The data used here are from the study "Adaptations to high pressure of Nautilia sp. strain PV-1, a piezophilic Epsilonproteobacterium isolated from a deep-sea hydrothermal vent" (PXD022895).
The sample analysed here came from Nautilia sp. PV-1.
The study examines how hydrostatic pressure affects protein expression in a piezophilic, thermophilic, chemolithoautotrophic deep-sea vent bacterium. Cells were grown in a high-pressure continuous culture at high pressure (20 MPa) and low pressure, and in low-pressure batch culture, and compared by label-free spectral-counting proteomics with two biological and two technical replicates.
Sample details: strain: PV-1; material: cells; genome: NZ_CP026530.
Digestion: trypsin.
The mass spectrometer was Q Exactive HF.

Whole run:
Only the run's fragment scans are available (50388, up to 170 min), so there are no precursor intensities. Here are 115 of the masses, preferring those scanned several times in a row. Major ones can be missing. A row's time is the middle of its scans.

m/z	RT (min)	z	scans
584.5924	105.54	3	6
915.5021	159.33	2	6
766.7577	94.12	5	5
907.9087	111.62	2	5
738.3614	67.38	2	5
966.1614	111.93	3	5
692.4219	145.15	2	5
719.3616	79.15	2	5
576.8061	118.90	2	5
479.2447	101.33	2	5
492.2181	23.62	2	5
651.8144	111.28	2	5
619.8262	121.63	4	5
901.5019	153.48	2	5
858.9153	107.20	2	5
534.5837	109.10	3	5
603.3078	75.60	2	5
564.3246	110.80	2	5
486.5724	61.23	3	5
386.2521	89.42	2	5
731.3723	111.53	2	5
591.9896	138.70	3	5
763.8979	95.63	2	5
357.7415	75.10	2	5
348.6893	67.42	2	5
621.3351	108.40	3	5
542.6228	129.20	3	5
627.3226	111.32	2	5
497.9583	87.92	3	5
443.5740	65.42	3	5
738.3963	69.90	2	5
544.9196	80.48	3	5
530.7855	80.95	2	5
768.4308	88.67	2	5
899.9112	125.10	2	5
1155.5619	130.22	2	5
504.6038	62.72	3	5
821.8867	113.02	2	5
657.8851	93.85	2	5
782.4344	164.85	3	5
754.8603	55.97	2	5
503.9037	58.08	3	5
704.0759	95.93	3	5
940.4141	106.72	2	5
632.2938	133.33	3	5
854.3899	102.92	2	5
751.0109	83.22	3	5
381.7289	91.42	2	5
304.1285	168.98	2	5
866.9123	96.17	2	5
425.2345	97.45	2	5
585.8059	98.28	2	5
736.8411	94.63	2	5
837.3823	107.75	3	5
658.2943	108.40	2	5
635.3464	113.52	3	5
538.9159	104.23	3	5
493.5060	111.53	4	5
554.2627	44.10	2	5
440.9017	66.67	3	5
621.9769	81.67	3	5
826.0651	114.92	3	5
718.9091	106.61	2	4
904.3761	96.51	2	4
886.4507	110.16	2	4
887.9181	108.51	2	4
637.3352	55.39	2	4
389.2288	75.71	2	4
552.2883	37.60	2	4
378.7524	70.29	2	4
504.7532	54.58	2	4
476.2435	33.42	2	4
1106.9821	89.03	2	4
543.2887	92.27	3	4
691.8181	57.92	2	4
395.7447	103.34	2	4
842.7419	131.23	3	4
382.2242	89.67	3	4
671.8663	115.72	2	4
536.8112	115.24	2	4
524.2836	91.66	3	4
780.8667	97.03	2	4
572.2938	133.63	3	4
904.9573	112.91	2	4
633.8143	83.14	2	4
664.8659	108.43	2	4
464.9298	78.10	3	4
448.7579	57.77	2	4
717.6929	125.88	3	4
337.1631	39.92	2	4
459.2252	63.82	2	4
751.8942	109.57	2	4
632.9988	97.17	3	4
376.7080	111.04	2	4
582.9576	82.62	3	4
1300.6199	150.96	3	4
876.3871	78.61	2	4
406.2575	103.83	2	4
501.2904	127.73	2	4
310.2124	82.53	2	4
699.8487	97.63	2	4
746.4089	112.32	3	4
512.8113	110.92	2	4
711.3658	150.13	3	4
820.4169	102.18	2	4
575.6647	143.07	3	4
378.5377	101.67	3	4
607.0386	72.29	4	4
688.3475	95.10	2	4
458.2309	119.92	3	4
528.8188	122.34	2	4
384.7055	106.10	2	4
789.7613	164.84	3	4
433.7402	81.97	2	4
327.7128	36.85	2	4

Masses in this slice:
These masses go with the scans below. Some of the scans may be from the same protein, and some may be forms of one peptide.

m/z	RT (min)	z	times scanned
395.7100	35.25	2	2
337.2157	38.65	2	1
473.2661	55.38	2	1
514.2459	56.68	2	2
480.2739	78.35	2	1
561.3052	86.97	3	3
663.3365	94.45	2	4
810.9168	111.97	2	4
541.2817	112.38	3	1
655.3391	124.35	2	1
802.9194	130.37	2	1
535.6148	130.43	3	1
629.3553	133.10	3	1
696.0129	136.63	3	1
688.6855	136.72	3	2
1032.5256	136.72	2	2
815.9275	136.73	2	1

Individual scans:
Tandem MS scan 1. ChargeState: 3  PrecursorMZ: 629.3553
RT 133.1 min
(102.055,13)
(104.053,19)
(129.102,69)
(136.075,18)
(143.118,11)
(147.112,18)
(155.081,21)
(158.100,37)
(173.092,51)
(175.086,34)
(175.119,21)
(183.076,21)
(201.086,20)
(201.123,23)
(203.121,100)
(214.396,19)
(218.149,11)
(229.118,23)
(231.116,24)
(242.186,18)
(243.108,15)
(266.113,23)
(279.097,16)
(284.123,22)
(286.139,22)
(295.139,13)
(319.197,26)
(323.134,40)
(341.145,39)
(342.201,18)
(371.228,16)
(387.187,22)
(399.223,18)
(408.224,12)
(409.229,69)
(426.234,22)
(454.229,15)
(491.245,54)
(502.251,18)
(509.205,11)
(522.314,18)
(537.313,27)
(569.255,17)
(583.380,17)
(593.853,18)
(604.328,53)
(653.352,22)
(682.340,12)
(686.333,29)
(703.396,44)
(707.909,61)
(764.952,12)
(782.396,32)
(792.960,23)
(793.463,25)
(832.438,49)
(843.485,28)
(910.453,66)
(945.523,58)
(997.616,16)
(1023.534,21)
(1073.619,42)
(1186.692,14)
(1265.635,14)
Best candidate: EATGIDIIKLEVIGDTAK, firm
From: Thiazole synthase (thiG, B9L7B6, Nautilia profundicola)
Interpreted peaks: 102.055 = a1, 129.102 = y1-H2O, 147.112 = y1, 173.092 = a2, 183.076 = b2-H2O, 201.086 = b2, 201.123 = y2-NH3, 218.149 = y2, 229.118 = int(ID), 242.186 = int(IK), 284.123 = b3-H2O, 286.139 = int(GID), 319.197 = y3, 341.145 = b4-H2O, 342.201 = int(IDI), 371.228 = int(KLE), 387.187 = int(TGID), 399.223 = int(GIDI), 454.229 = b5-H2O, 491.245 = y5, 537.313 = y10++, 569.255 = b6-H2O, 593.853 = y11++, 604.328 = y6, 682.340 = b7-H2O, 703.396 = y7, 707.909 = y13++, 792.960 = y15++, 793.463 = y15++ isotope, 832.438 = y8, 843.485 = y16++, 945.523 = y9, 1073.619 = y10, 1186.692 = y11
Likely also present: MVYDINQIQEMLPHR, charge 3, m/z 629.65; its peaks: 175.119 = y1, 231.116 = b2, 409.229 = y3, 509.205 = b4, 522.314 = y4, 653.352 = y5, 782.396 = y6, 910.453 = y7, 1023.534 = y8, 1265.635 = y10

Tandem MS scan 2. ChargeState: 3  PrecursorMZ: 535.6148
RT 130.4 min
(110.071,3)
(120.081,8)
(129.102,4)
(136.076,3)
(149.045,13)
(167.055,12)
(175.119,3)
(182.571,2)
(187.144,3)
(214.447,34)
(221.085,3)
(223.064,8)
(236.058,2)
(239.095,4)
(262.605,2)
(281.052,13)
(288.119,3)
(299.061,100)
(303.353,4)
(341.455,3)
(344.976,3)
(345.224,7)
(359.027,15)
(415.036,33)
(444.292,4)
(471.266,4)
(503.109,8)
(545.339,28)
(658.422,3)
Best candidate: DATLASGAEMITVAVR, good
From: Thiazole synthase (thiG, B9L7B6, Nautilia profundicola)
Interpreted peaks: 175.119 = y1, 288.119 = b3, 345.224 = y3, 444.292 = y4, 545.339 = y5, 658.422 = y6

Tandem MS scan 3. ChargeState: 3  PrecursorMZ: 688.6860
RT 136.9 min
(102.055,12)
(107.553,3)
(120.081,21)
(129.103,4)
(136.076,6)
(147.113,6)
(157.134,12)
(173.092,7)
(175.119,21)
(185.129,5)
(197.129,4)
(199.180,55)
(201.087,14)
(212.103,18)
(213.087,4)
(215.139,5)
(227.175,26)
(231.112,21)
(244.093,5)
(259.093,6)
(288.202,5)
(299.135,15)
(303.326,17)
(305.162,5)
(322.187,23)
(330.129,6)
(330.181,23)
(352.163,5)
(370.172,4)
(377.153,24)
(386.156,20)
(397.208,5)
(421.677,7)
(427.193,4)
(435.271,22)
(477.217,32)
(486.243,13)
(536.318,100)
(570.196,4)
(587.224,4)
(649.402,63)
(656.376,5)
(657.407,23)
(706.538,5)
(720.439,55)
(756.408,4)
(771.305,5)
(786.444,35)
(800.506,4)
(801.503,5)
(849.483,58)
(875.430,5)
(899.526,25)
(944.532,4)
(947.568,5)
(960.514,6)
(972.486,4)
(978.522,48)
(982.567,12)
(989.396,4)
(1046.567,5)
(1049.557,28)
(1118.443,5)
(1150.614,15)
Best candidate: ILPNSAGC[Carbamidomethyl]TTAEEAITLFR, firm
From: Thiazole synthase (thiG, B9L7B6, Nautilia profundicola)
Interpreted peaks: 102.055 = imm E, 120.081 = imm F, 157.134 = int(AI-CO), 173.092 = int(TA), 175.119 = y1, 185.129 = int(AI), 197.129 = int(IT-H2O), 199.180 = a2, 201.087 = int(AE), 212.103 = int(PN), 215.139 = int(IT), 227.175 = b2, 259.093 = int(EE), 299.135 = int(PNS), 305.162 = y2-NH3, 322.187 = y2, 330.129 = int(AEE), 370.172 = int(PNSA), 427.193 = int(PNSAG), 435.271 = y3, 536.318 = y4, 587.224 = int(PNSAGC[Carbamidomethyl]), 649.402 = y5, 720.439 = y6, 849.483 = y7, 960.514 = y8-H2O, 978.522 = y8, 1049.557 = y9, 1150.614 = y10

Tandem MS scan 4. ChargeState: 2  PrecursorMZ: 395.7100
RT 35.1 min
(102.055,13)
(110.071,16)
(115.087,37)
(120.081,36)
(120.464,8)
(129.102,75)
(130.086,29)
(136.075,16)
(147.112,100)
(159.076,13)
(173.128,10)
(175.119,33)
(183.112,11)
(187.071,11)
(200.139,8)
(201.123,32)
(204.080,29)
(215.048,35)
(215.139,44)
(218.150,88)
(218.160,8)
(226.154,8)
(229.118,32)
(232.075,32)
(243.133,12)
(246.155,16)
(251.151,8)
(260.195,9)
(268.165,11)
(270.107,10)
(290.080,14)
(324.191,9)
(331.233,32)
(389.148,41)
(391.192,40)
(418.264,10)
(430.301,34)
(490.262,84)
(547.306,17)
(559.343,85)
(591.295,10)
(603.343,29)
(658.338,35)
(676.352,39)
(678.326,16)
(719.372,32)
Best candidate: AC[Carbamidomethyl]EVLAK, firm
From: Thiazole synthase (thiG, B9L7B6, Nautilia profundicola)
Interpreted peaks: 102.055 = imm E, 129.102 = y1-H2O, 130.086 = y1-NH3, 147.112 = y1, 200.139 = y2-H2O, 201.123 = y2-NH3, 204.080 = a2, 218.150 = y2, 232.075 = b2, 331.233 = y3, 389.148 = int(C[Carbamidomethyl]EV), 430.301 = y4, 559.343 = y5, 719.372 = y6

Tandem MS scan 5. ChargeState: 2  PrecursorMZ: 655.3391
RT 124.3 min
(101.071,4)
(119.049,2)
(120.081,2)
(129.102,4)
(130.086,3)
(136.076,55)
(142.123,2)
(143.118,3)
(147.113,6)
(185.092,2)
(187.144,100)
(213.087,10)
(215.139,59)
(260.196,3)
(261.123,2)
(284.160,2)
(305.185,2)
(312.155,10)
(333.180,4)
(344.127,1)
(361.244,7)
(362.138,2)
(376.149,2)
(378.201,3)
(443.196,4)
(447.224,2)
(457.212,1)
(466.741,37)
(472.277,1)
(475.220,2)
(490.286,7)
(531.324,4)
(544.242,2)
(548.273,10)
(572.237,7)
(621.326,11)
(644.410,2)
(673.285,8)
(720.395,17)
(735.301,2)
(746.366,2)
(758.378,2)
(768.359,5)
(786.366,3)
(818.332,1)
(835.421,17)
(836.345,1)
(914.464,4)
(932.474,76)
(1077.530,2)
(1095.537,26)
Best candidate: TLYPDVMETLK, firm
From: Thiazole synthase (thiG, B9L7B6, Nautilia profundicola)
Interpreted peaks: 129.102 = y1-H2O, 130.086 = y1-NH3, 136.076 = imm Y, 147.113 = y1, 185.092 = int(PD-CO), 187.144 = a2, 213.087 = int(PD), 215.139 = b2, 260.196 = y2, 261.123 = int(YP), 312.155 = int(PDV), 344.127 = int(MET-H2O), 361.244 = y3, 362.138 = int(MET), 376.149 = int(YPD), 378.201 = b3, 443.196 = int(PDVM), 466.741 = y8++, 472.277 = y4-H2O, 475.220 = int(YPDV), 490.286 = y4, 548.273 = y9++, 572.237 = int(PDVME), 621.326 = y5, 673.285 = int(PDVMET), 720.395 = y6, 835.421 = y7, 914.464 = y8-H2O, 932.474 = y8, 1077.530 = y9-H2O, 1095.537 = y9

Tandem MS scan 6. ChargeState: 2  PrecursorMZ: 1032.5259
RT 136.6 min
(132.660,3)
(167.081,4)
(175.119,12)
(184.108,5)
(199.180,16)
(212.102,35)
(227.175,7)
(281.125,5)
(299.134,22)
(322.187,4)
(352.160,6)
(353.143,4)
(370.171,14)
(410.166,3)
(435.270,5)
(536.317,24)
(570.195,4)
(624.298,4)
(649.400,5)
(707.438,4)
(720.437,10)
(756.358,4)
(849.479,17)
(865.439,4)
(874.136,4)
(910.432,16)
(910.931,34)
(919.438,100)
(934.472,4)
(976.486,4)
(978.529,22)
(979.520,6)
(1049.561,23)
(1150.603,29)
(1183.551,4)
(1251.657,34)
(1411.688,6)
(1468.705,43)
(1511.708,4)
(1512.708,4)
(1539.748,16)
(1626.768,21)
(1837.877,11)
Same neutral mass as scan 3, in a different charge state and at about the same time. Shared peaks include scan 3's y3, y4, y5, y6, y7, y8, y9 and y10.
Best candidate: ILPNSAGC[Carbamidomethyl]TTAEEAITLFR, firm
From: Thiazole synthase (thiG, B9L7B6, Nautilia profundicola)
Interpreted peaks: 175.119 = y1, 184.108 = int(PN-CO), 199.180 = a2, 212.102 = int(PN), 227.175 = b2, 281.125 = int(PNS-H2O), 299.134 = int(PNS), 322.187 = y2, 370.171 = int(PNSA), 435.270 = y3, 536.317 = y4, 649.400 = y5, 720.437 = y6, 849.479 = y7, 910.432 = y17-H2O++, 910.931 = y17-NH3++, 919.438 = y17++, 978.529 = y8, 1049.561 = y9, 1150.603 = y10, 1251.657 = y11, 1411.688 = y12, 1468.705 = y13, 1511.708 = b15-NH3, 1512.708 = b15-NH3 isotope, 1539.748 = y14, 1626.768 = y15, 1837.877 = y17

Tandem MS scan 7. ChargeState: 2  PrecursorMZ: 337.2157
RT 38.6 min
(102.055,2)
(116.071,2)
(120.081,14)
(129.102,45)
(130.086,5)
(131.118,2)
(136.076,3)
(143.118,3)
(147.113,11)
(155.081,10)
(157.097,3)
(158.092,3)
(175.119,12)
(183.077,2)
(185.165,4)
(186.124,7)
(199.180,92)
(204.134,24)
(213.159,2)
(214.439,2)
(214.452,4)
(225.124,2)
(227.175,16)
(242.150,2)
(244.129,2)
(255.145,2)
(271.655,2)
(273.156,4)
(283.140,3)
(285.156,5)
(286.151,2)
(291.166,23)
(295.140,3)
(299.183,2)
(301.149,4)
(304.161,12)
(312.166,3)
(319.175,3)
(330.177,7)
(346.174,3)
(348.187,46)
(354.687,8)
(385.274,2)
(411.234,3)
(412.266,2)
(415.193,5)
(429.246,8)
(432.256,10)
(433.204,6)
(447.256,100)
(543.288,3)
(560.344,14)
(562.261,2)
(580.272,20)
Best candidate: LIVGSGK, firm
From: Thiazole synthase (thiG, B9L7B6, Nautilia profundicola)
Interpreted peaks: 129.102 = y1-H2O, 130.086 = y1-NH3, 147.113 = y1, 157.097 = int(VG), 185.165 = int(IV-CO), 186.124 = y2-H2O, 199.180 = a2, 204.134 = y2, 213.159 = int(IV), 227.175 = b2, 244.129 = int(VGS), 273.156 = y3-H2O, 291.166 = y3, 301.149 = int(VGSG), 330.177 = y4-H2O, 348.187 = y4, 429.246 = y5-H2O, 447.256 = y5, 560.344 = y6

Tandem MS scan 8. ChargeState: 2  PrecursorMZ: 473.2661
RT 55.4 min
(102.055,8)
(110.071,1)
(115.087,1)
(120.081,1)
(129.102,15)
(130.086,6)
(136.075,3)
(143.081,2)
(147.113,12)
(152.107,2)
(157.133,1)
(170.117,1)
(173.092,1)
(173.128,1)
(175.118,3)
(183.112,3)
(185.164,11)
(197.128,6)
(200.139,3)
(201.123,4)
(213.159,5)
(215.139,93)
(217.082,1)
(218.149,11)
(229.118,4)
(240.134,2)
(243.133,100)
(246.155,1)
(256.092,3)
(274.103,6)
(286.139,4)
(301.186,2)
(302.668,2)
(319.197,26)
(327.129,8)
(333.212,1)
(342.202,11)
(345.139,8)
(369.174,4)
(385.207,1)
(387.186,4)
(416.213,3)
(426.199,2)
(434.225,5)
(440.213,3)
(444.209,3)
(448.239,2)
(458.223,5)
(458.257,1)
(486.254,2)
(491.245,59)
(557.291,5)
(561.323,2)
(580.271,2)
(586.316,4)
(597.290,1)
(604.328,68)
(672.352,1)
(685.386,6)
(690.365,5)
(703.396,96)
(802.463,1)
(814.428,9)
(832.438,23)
Relative to scan 1, this peptide measures about 940.53 Da lighter. Recurring here: that scan's y1, y2, y3, y5, y6, y7 and y8.
Best candidate: LEVIGDTAK, firm
From: Thiazole synthase (thiG, B9L7B6, Nautilia profundicola)
Interpreted peaks: 102.055 = imm E, 129.102 = y1-H2O, 130.086 = y1-NH3, 147.113 = y1, 173.092 = int(TA), 185.164 = int(VI-CO), 200.139 = y2-H2O, 201.123 = y2-NH3, 213.159 = int(VI), 215.139 = a2, 217.082 = int(DT), 218.149 = y2, 229.118 = int(EV), 243.133 = b2, 256.092 = int(GDT-H2O), 274.103 = int(GDT), 286.139 = int(IGD), 301.186 = y3-H2O, 302.668 = y6++, 319.197 = y3, 342.202 = b3, 345.139 = int(GDTA), 385.207 = int(VIGD), 387.186 = int(IGDT), 416.213 = y4-H2O, 434.225 = y4, 491.245 = y5, 586.316 = y6-H2O, 604.328 = y6, 685.386 = y7-H2O, 703.396 = y7, 814.428 = y8-H2O, 832.438 = y8

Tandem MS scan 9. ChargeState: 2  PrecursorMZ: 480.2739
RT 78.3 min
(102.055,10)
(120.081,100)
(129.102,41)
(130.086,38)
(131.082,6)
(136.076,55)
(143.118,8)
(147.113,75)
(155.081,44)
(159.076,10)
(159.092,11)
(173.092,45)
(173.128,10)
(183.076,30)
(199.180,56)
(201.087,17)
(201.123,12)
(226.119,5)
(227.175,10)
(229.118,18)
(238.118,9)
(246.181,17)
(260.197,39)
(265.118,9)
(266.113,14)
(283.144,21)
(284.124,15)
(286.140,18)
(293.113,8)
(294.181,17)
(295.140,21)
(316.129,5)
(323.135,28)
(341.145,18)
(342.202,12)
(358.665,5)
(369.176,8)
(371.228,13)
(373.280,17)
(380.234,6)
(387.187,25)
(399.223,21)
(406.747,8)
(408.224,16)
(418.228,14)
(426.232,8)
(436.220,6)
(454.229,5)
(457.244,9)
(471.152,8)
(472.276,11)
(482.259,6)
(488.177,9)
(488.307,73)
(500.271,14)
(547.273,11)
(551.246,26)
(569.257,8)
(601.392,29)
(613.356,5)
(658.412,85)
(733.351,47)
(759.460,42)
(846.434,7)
Compared with scan 1, this peptide measures about 926.51 Da lighter. The peaks in common include that scan's b2 and y1. Moved by the same mass, divided by the ion's charge: that scan's y16++ to 380.234 (y7++ here).
Best candidate: EATGIDIIK, firm
From: Thiazole synthase (thiG, B9L7B6, Nautilia profundicola)
Interpreted peaks: 102.055 = a1, 129.102 = y1-H2O, 130.086 = y1-NH3, 131.082 = int(TG-CO), 147.113 = y1, 159.076 = int(TG), 173.092 = a2, 183.076 = b2-H2O, 199.180 = int(II-CO), 201.087 = b2, 201.123 = int(ID-CO), 227.175 = int(II), 229.118 = int(ID), 260.197 = y2, 284.124 = b3-H2O, 286.140 = int(GID), 341.145 = b4-H2O, 342.202 = int(IDI), 371.228 = y7-H2O++, 373.280 = y3, 380.234 = y7++, 387.187 = int(TGID), 399.223 = int(GIDI), 406.747 = y8-H2O++, 454.229 = b5-H2O, 488.307 = y4, 569.257 = b6-H2O, 601.392 = y5, 658.412 = y6, 759.460 = y7

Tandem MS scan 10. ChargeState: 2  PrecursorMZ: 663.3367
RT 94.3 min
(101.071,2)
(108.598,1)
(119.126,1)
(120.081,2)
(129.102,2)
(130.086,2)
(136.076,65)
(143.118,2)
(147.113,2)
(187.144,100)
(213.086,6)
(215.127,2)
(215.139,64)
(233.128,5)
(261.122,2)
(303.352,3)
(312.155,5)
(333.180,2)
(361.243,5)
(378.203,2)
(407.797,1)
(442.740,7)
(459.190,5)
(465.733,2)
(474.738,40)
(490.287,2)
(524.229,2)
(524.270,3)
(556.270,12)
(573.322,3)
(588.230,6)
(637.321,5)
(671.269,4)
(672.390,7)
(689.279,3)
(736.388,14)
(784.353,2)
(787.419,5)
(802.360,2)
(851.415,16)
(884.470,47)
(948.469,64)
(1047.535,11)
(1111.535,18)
Against scan 5, this peptide measures about 16.00 Da heavier. The peaks in common include that scan's b2, b3, y1, y3 and y4. Moved by the same mass, divided by the ion's charge: that scan's y5 to 637.321, y6 to 736.388, y7 to 851.415, y8 to 948.469, y8++ to 474.738.
Best candidate: TLYPDVM[Oxidation]ETLK, firm
From: Thiazole synthase (thiG, B9L7B6, Nautilia profundicola)
Interpreted peaks: 129.102 = y1-H2O, 130.086 = y1-NH3, 136.076 = imm Y, 147.113 = y1, 187.144 = a2, 213.086 = int(PD), 215.139 = b2, 233.128 = int(YP-CO), 261.122 = int(YP), 312.155 = int(PDV), 361.243 = y3, 378.203 = b3, 442.740 = y8-CH4SO++, 459.190 = int(PDVM[Oxidation]), 465.733 = y8-H2O++, 474.738 = y8++, 490.287 = y4, 524.270 = y9-CH4SO++, 556.270 = y9++, 573.322 = y5-CH4SO, 588.230 = int(PDVM[Oxidation]E), 637.321 = y5, 672.390 = y6-CH4SO, 689.279 = int(PDVM[Oxidation]ET), 736.388 = y6, 787.419 = y7-CH4SO, 851.415 = y7, 884.470 = y8-CH4SO, 948.469 = y8, 1047.535 = y9-CH4SO, 1111.535 = y9

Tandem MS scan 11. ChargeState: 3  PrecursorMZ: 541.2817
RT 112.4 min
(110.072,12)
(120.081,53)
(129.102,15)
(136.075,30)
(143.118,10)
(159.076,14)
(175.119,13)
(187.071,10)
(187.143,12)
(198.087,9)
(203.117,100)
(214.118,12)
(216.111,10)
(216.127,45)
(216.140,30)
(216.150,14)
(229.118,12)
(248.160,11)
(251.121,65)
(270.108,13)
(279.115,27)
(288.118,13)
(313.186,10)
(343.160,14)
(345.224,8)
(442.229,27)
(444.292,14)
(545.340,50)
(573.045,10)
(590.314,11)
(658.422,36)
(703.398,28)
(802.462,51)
Best candidate: DATLASGAEM[Oxidation]ITVAVR picked at isotope +1, good
From: Thiazole synthase (thiG, B9L7B6, Nautilia profundicola)
Interpreted peaks: 159.076 = a2, 175.119 = y1, 187.071 = b2, 270.108 = b3-H2O, 288.118 = b3, 345.224 = y3, 444.292 = y4, 545.340 = y5, 658.422 = y6

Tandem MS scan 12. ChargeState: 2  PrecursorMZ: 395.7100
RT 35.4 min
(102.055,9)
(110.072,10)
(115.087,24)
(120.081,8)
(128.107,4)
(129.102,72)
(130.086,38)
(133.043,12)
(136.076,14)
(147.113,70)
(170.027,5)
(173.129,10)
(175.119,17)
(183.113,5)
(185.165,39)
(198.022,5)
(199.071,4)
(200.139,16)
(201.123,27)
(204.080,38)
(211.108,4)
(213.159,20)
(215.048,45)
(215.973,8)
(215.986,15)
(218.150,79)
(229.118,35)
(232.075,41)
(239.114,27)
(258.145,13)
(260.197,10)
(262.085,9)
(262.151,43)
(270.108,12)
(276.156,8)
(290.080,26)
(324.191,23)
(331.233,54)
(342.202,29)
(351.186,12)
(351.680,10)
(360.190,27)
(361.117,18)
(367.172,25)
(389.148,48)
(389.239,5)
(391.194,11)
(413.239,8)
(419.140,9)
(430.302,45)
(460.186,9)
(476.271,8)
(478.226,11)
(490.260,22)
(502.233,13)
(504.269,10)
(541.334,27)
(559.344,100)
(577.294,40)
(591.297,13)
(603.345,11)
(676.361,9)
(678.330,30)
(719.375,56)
The same precursor as scan 4 and at about the same time. Shared peaks include that scan's b2, y1, y2, y3, y4, y5 and y6.
Best candidate: AC[Carbamidomethyl]EVLAK, firm
From: Thiazole synthase (thiG, B9L7B6, Nautilia profundicola)
Interpreted peaks: 102.055 = imm E, 129.102 = y1-H2O, 130.086 = y1-NH3, 133.043 = imm C(cam), 147.113 = y1, 185.165 = int(VL-CO), 200.139 = y2-H2O, 201.123 = y2-NH3, 204.080 = a2, 211.108 = int(EV-H2O), 213.159 = int(VL), 218.150 = y2, 229.118 = int(EV), 232.075 = b2, 262.085 = int(C[Carbamidomethyl]E-CO), 290.080 = int(C[Carbamidomethyl]E), 324.191 = int(EVL-H2O), 331.233 = y3, 342.202 = int(EVL), 351.186 = y6-H2O++, 351.680 = y6-NH3++, 360.190 = y6++, 361.117 = b3, 389.148 = int(C[Carbamidomethyl]EV), 413.239 = int(EVLA), 430.302 = y4, 460.186 = b4, 502.233 = int(C[Carbamidomethyl]EVL), 541.334 = y5-H2O, 559.344 = y5, 719.375 = y6

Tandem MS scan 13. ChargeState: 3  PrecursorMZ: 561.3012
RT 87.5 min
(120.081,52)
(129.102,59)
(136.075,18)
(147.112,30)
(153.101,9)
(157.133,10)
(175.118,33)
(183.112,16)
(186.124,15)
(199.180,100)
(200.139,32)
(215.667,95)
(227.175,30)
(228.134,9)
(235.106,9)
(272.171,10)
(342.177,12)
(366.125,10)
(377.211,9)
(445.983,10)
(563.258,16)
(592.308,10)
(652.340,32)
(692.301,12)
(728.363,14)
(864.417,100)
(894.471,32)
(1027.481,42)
Best candidate: LIVGSGKYPDFQTTR, good
From: Thiazole synthase (thiG, B9L7B6, Nautilia profundicola)
Interpreted peaks: 120.081 = imm F, 136.075 = imm Y, 175.118 = y1, 186.124 = int(GK), 199.180 = a2, 227.175 = b2, 377.211 = y3, 652.340 = y5, 728.363 = y13++, 864.417 = y7, 1027.481 = y8

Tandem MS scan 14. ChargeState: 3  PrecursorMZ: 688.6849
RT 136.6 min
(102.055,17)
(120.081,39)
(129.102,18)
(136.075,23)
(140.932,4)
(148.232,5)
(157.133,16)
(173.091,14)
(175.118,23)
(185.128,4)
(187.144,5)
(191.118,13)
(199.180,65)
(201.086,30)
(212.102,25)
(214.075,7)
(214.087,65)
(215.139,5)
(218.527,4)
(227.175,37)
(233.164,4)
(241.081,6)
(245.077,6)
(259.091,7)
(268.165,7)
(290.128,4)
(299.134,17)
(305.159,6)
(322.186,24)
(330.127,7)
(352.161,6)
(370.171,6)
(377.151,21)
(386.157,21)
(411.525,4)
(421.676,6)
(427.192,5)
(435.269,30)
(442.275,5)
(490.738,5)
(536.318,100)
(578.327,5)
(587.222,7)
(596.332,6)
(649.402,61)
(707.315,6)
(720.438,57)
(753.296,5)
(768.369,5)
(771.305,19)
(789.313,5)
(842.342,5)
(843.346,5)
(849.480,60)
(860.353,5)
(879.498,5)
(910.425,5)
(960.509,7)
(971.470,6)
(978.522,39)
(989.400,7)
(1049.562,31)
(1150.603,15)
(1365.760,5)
Same precursor as scan 3 and at about the same time. The peaks in common include scan 3's y3, y4, y5, y6, y7, y8, y9 and y10.
Best candidate: ILPNSAGC[Carbamidomethyl]TTAEEAITLFR, firm
From: Thiazole synthase (thiG, B9L7B6, Nautilia profundicola)
Interpreted peaks: 102.055 = imm E, 120.081 = imm F, 157.133 = int(AI-CO), 173.091 = int(TA), 175.118 = y1, 185.128 = int(AI), 187.144 = int(IT-CO), 199.180 = a2, 201.086 = int(AE), 212.102 = int(PN), 215.139 = int(IT), 227.175 = b2, 241.081 = int(EE-H2O), 259.091 = int(EE), 299.134 = int(PNS), 305.159 = y2-NH3, 322.186 = y2, 330.127 = int(AEE), 370.171 = int(PNSA), 427.192 = int(PNSAG), 435.269 = y3, 536.318 = y4, 578.327 = b6-H2O, 587.222 = int(PNSAGC[Carbamidomethyl]), 649.402 = y5, 720.438 = y6, 849.480 = y7, 910.425 = y17-H2O++, 960.509 = y8-H2O, 978.522 = y8, 1049.562 = y9, 1150.603 = y10

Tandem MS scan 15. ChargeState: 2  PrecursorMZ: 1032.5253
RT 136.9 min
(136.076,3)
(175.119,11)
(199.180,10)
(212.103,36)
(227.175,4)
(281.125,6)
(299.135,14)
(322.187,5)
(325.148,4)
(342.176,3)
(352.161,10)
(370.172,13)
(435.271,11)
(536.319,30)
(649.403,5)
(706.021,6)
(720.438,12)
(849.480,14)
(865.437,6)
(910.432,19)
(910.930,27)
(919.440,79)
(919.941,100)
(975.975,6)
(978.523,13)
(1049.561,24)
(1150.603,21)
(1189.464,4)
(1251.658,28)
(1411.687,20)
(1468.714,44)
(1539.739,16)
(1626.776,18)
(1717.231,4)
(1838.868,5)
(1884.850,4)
Same neutral mass as scan 3, at another charge and at about the same time. The peaks in common include that scan's y3, y4, y5, y6, y7, y8, y9 and y10.
Best candidate: ILPNSAGC[Carbamidomethyl]TTAEEAITLFR, firm
From: Thiazole synthase (thiG, B9L7B6, Nautilia profundicola)
Interpreted peaks: 175.119 = y1, 199.180 = a2, 212.103 = int(PN), 227.175 = b2, 281.125 = int(PNS-H2O), 299.135 = int(PNS), 322.187 = y2, 370.172 = int(PNSA), 435.271 = y3, 536.319 = y4, 649.403 = y5, 720.438 = y6, 849.480 = y7, 910.432 = y17-H2O++, 910.930 = y17-NH3++, 919.440 = y17++, 919.941 = y17++ isotope, 975.975 = y18++, 978.523 = y8, 1049.561 = y9, 1150.603 = y10, 1251.658 = y11, 1411.687 = y12, 1468.714 = y13, 1539.739 = y14, 1626.776 = y15

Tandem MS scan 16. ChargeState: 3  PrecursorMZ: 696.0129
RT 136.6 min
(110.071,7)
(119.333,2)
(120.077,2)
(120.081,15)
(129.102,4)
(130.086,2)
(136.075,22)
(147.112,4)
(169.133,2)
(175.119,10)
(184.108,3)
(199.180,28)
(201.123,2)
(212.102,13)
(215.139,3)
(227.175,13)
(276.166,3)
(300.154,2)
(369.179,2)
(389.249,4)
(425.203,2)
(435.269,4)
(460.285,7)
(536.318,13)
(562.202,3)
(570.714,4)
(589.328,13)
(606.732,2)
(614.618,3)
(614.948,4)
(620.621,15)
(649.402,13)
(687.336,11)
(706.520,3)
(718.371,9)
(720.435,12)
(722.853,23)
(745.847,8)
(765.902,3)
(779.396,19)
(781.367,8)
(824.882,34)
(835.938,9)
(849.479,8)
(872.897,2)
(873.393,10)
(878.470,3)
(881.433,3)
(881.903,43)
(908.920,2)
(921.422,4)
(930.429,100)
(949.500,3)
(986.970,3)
Relative to scan 6, this peptide measures about 21.98 Da heavier. Shared peaks include that scan's b2, y1, y3, y4, y5, y6 and y7. Shifted by that mass, divided by the ion's charge: scan 6's y17++ to 930.429.
Best candidate: ILPNSAGC[Carbamidomethyl]TTAEEAITLFR plus a sodium ion in place of a proton (+21.982 Da), site not determined, good
From: Thiazole synthase (thiG, B9L7B6, Nautilia profundicola)
Interpreted peaks: 120.081 = imm F, 175.119 = y1, 184.108 = int(PN-CO), 199.180 = a2, 212.102 = int(PN), 215.139 = int(IT), 227.175 = b2, 435.269 = y3, 536.318 = y4, 620.621 = y17+++, 649.402 = y5, 720.435 = y6, 745.847 = y13++, 781.367 = y14++, 824.882 = y15++, 849.479 = y7, 872.897 = y16-H2O++, 873.393 = y16-NH3++, 881.903 = y16++, 921.422 = y17-H2O++, 930.429 = y17++, 986.970 = y18++

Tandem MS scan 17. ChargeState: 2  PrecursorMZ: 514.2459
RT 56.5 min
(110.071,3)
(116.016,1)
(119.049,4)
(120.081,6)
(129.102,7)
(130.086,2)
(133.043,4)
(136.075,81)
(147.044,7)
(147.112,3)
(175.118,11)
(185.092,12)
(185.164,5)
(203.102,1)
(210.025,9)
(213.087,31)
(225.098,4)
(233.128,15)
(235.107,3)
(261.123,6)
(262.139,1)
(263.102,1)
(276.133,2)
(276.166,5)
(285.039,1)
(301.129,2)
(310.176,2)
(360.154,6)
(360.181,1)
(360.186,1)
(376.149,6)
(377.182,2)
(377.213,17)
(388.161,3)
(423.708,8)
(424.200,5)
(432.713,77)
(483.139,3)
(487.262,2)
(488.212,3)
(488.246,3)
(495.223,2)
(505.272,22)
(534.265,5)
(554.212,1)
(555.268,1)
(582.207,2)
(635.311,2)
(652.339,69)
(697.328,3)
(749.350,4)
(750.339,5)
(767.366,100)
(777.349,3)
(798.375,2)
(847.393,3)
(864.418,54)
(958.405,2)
Against scan 13, this peptide measures about 654.40 Da lighter. Recurring here: that scan's y1, y3, y5 and y7.
Best candidate: YPDFQTTR, firm
From: Thiazole synthase (thiG, B9L7B6, Nautilia profundicola)
Interpreted peaks: 120.081 = imm F, 136.075 = imm Y, 175.118 = y1, 185.092 = int(PD-CO), 203.102 = int(TT), 213.087 = int(PD), 233.128 = a2, 235.107 = int(DF-CO), 261.123 = b2, 263.102 = int(DF), 276.133 = int(FQ), 276.166 = y2, 360.154 = int(PDF), 360.186 = y3-NH3, 376.149 = b3, 377.182 = int(FQT), 377.213 = y3, 423.708 = y7-H2O++, 424.200 = y7-NH3++, 432.713 = y7++, 487.262 = y4-H2O, 488.212 = int(PDFQ), 488.246 = y4-NH3, 505.272 = y4, 635.311 = y5-NH3, 652.339 = y5, 749.350 = y6-H2O, 750.339 = y6-NH3, 767.366 = y6, 847.393 = y7-NH3, 864.418 = y7

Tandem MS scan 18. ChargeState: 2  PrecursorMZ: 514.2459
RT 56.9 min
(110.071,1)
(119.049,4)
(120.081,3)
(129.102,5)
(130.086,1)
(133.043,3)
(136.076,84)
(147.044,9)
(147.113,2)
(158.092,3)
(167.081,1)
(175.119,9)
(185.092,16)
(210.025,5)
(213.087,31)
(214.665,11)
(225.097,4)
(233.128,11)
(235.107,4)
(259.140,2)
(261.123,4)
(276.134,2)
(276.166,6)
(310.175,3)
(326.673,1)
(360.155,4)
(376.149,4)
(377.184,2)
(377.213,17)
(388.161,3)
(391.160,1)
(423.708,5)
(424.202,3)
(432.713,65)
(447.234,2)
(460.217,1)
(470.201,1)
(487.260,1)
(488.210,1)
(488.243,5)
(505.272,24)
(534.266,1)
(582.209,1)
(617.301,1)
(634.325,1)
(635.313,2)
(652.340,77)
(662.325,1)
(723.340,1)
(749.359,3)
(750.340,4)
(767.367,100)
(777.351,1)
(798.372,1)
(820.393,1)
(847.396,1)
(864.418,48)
Same precursor as scan 17 and at about the same time. The peaks in common include scan 17's y1, y2, y3, y4, y5, y6, y7 and y7++.
Best candidate: YPDFQTTR, firm
From: Thiazole synthase (thiG, B9L7B6, Nautilia profundicola)
Interpreted peaks: 120.081 = imm F, 136.076 = imm Y, 158.092 = y1-NH3, 175.119 = y1, 185.092 = int(PD-CO), 213.087 = int(PD), 233.128 = a2, 259.140 = y2-NH3, 261.123 = b2, 276.134 = int(FQ), 276.166 = y2, 326.673 = y5++, 360.155 = int(PDF), 376.149 = b3, 377.213 = y3, 391.160 = int(DFQ), 423.708 = y7-H2O++, 424.202 = y7-NH3++, 432.713 = y7++, 487.260 = y4-H2O, 488.210 = int(PDFQ), 488.243 = y4-NH3, 505.272 = y4, 634.325 = y5-H2O, 635.313 = y5-NH3, 652.340 = y5, 749.359 = y6-H2O, 750.340 = y6-NH3, 767.367 = y6, 847.396 = y7-NH3, 864.418 = y7

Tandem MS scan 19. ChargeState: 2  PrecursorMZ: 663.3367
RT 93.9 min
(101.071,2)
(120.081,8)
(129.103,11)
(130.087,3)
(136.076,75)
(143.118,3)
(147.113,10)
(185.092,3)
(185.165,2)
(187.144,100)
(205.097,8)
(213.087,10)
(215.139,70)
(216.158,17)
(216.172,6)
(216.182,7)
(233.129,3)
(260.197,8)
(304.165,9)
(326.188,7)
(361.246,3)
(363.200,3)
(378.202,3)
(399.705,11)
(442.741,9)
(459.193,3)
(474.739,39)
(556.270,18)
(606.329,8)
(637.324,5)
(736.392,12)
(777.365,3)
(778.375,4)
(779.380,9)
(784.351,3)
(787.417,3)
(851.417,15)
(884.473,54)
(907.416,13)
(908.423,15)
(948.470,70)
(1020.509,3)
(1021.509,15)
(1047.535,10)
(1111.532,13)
Same precursor as scan 10 and at about the same time. The peaks in common include scan 10's y3, y5, y6, y7, y8, y8++, y9 and y9++.
Best candidate: TLYPDVM[Oxidation]ETLK, firm
From: Thiazole synthase (thiG, B9L7B6, Nautilia profundicola)
Interpreted peaks: 129.103 = y1-H2O, 130.087 = y1-NH3, 136.076 = imm Y, 147.113 = y1, 185.092 = int(PD-CO), 187.144 = a2, 213.087 = int(PD), 215.139 = b2, 260.197 = y2, 361.246 = y3, 378.202 = b3, 442.741 = y8-CH4SO++, 459.193 = int(PDVM[Oxidation]), 474.739 = y8++, 556.270 = y9++, 637.324 = y5, 736.392 = y6, 787.417 = y7-CH4SO, 851.417 = y7, 884.473 = y8-CH4SO, 948.470 = y8, 1047.535 = y9-CH4SO, 1111.532 = y9

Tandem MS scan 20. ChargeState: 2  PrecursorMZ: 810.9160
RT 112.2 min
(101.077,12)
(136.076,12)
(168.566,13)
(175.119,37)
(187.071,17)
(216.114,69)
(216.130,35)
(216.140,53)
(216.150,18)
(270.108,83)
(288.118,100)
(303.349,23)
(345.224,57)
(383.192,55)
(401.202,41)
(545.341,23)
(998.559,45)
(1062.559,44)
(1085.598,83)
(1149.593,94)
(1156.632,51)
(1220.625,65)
Compared with scan 2, the neutral mass is about 15.99 Da heavier. The peaks in common include scan 2's b3, y1, y3 and y5.
Best candidate: DATLASGAEM[Oxidation]ITVAVR, firm
From: Thiazole synthase (thiG, B9L7B6, Nautilia profundicola)
Interpreted peaks: 175.119 = y1, 187.071 = b2, 270.108 = b3-H2O, 288.118 = b3, 345.224 = y3, 383.192 = b4-H2O, 401.202 = b4, 545.341 = y5, 998.559 = y10-CH4SO, 1062.559 = y10, 1085.598 = y11-CH4SO, 1149.593 = y11, 1156.632 = y12-CH4SO, 1220.625 = y12

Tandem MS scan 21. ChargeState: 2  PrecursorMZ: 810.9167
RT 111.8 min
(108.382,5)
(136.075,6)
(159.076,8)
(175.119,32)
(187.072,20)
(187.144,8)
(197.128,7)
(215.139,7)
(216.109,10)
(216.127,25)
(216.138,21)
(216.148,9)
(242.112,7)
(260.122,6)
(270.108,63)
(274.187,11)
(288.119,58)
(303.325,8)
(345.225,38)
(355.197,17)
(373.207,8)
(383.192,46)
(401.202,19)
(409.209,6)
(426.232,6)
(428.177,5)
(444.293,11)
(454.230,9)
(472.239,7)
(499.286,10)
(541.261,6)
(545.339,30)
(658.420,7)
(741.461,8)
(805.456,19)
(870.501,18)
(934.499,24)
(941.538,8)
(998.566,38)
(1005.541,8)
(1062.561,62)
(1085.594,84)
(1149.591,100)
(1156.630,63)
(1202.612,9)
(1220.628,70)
The same precursor as scan 20 and at about the same time. Shared peaks include that scan's b3, b4, y1, y3, y5, y10, y11 and y12.
Best candidate: DATLASGAEM[Oxidation]ITVAVR, firm
From: Thiazole synthase (thiG, B9L7B6, Nautilia profundicola)
Interpreted peaks: 159.076 = a2, 175.119 = y1, 187.072 = b2, 187.144 = int(TL-CO), 197.128 = int(TL-H2O), 215.139 = int(TL), 260.122 = a3, 270.108 = b3-H2O, 274.187 = y2, 288.119 = b3, 345.225 = y3, 373.207 = a4, 383.192 = b4-H2O, 401.202 = b4, 444.293 = y4, 454.230 = b5-H2O, 472.239 = b5, 541.261 = b6-H2O, 545.339 = y5, 658.420 = y6, 741.461 = y7-CH4SO, 805.456 = y7, 870.501 = y8-CH4SO, 934.499 = y8, 941.538 = y9-CH4SO, 998.566 = y10-CH4SO, 1005.541 = y9, 1062.561 = y10, 1085.594 = y11-CH4SO, 1149.591 = y11, 1156.630 = y12-CH4SO, 1202.612 = y12-H2O, 1220.628 = y12

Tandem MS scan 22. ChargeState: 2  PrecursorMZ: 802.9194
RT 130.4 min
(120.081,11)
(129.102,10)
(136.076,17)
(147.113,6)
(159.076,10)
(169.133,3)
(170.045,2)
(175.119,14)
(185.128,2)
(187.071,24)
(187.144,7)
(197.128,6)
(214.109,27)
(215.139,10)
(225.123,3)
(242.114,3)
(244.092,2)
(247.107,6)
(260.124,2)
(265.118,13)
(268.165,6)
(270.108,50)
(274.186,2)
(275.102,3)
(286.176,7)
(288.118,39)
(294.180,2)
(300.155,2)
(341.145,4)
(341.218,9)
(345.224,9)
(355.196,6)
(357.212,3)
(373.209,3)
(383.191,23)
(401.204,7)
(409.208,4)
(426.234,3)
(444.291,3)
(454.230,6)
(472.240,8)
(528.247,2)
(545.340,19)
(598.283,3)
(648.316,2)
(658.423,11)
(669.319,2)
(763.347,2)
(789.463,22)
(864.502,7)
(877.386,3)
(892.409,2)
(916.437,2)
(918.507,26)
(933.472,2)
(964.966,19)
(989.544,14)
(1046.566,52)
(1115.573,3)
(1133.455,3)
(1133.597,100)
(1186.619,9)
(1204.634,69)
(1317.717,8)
Same neutral mass as scan 2, at another charge and at about the same time. Recurring here: scan 2's b3, y1, y3, y4, y5 and y6.
Best candidate: DATLASGAEMITVAVR, firm
From: Thiazole synthase (thiG, B9L7B6, Nautilia profundicola)
Interpreted peaks: 159.076 = a2, 175.119 = y1, 185.128 = int(LA), 187.071 = b2, 187.144 = int(TL-CO), 197.128 = int(TL-H2O), 215.139 = int(TL), 260.124 = a3, 268.165 = int(ATL-H2O), 270.108 = b3-H2O, 274.186 = y2, 286.176 = int(ATL), 288.118 = b3, 345.224 = y3, 357.212 = int(ATLA), 373.209 = a4, 383.191 = b4-H2O, 401.204 = b4, 444.291 = y4, 454.230 = b5-H2O, 472.240 = b5, 545.340 = y5, 598.283 = b7-H2O, 658.423 = y6, 669.319 = b8-H2O, 789.463 = y7, 918.507 = y8, 989.544 = y9, 1046.566 = y10, 1133.597 = y11, 1186.619 = y12-H2O, 1204.634 = y12, 1317.717 = y13

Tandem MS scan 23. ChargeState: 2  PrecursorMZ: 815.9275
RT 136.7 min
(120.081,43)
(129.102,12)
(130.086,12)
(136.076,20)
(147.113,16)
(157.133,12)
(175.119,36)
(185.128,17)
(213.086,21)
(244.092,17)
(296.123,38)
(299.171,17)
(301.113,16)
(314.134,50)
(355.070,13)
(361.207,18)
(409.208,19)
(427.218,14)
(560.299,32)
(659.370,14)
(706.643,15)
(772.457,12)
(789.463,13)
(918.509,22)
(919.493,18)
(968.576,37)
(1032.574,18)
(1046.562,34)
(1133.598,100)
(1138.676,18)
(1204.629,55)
Relative to scan 22, this peptide measures about 26.02 Da heavier. The peaks in common include that scan's y1, y7, y8, y10, y11 and y12. Shifted by that mass: scan 22's b2 to 213.086, b3 to 314.134, b4 to 427.218.
Best candidate: [Delta:H(2)C(2)]-DATLASGAEMITVAVR, fair
From: Thiazole synthase (thiG, B9L7B6, Nautilia profundicola), if the peptide is right
Interpreted peaks: 157.133 = int(LA-CO), 175.119 = y1, 185.128 = int(LA), 213.086 = b2, 296.123 = b3-H2O, 314.134 = b3, 409.208 = b4-H2O, 427.218 = b4, 789.463 = y7, 918.509 = y8, 1046.562 = y10, 1133.598 = y11, 1204.629 = y12

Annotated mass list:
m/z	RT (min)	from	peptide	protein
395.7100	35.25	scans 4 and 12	AC[Carbamidomethyl]EVLAK	thiG
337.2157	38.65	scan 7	LIVGSGK	thiG
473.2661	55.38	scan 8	LEVIGDTAK	thiG
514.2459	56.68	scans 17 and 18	YPDFQTTR	thiG
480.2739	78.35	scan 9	EATGIDIIK	thiG
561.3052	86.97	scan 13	LIVGSGKYPDFQTTR	thiG
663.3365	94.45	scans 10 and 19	TLYPDVM[Oxidation]ETLK	thiG
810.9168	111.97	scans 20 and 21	DATLASGAEM[Oxidation]ITVAVR	thiG
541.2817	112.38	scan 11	DATLASGAEM[Oxidation]ITVAVR picked at isotope +1	thiG
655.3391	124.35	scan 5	TLYPDVMETLK	thiG
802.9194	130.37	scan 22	DATLASGAEMITVAVR	thiG
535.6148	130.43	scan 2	DATLASGAEMITVAVR	thiG
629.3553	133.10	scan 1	EATGIDIIKLEVIGDTAK	thiG
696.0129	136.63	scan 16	ILPNSAGC[Carbamidomethyl]TTAEEAITLFR plus a sodium ion in place of a proton (+21.982 Da), site not determined	thiG
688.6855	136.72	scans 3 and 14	ILPNSAGC[Carbamidomethyl]TTAEEAITLFR	thiG
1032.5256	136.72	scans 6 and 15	ILPNSAGC[Carbamidomethyl]TTAEEAITLFR	thiG
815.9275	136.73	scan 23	[Delta:H(2)C(2)]-DATLASGAEMITVAVR (uncertain)	thiG, if the peptide is right

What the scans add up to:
- Scans 1, 2, 3, 4, 5, 6, 7, 8, 9, 10, 11, 12, 13, 14, 15, 16, 17, 18, 19, 20, 21 and 22: 10 peptides of Thiazole synthase (thiG, B9L7B6, Nautilia profundicola). These scans cover residues 16-46, 69-87 and 91-126 of its 259 residues. Scan 23 may belong here too.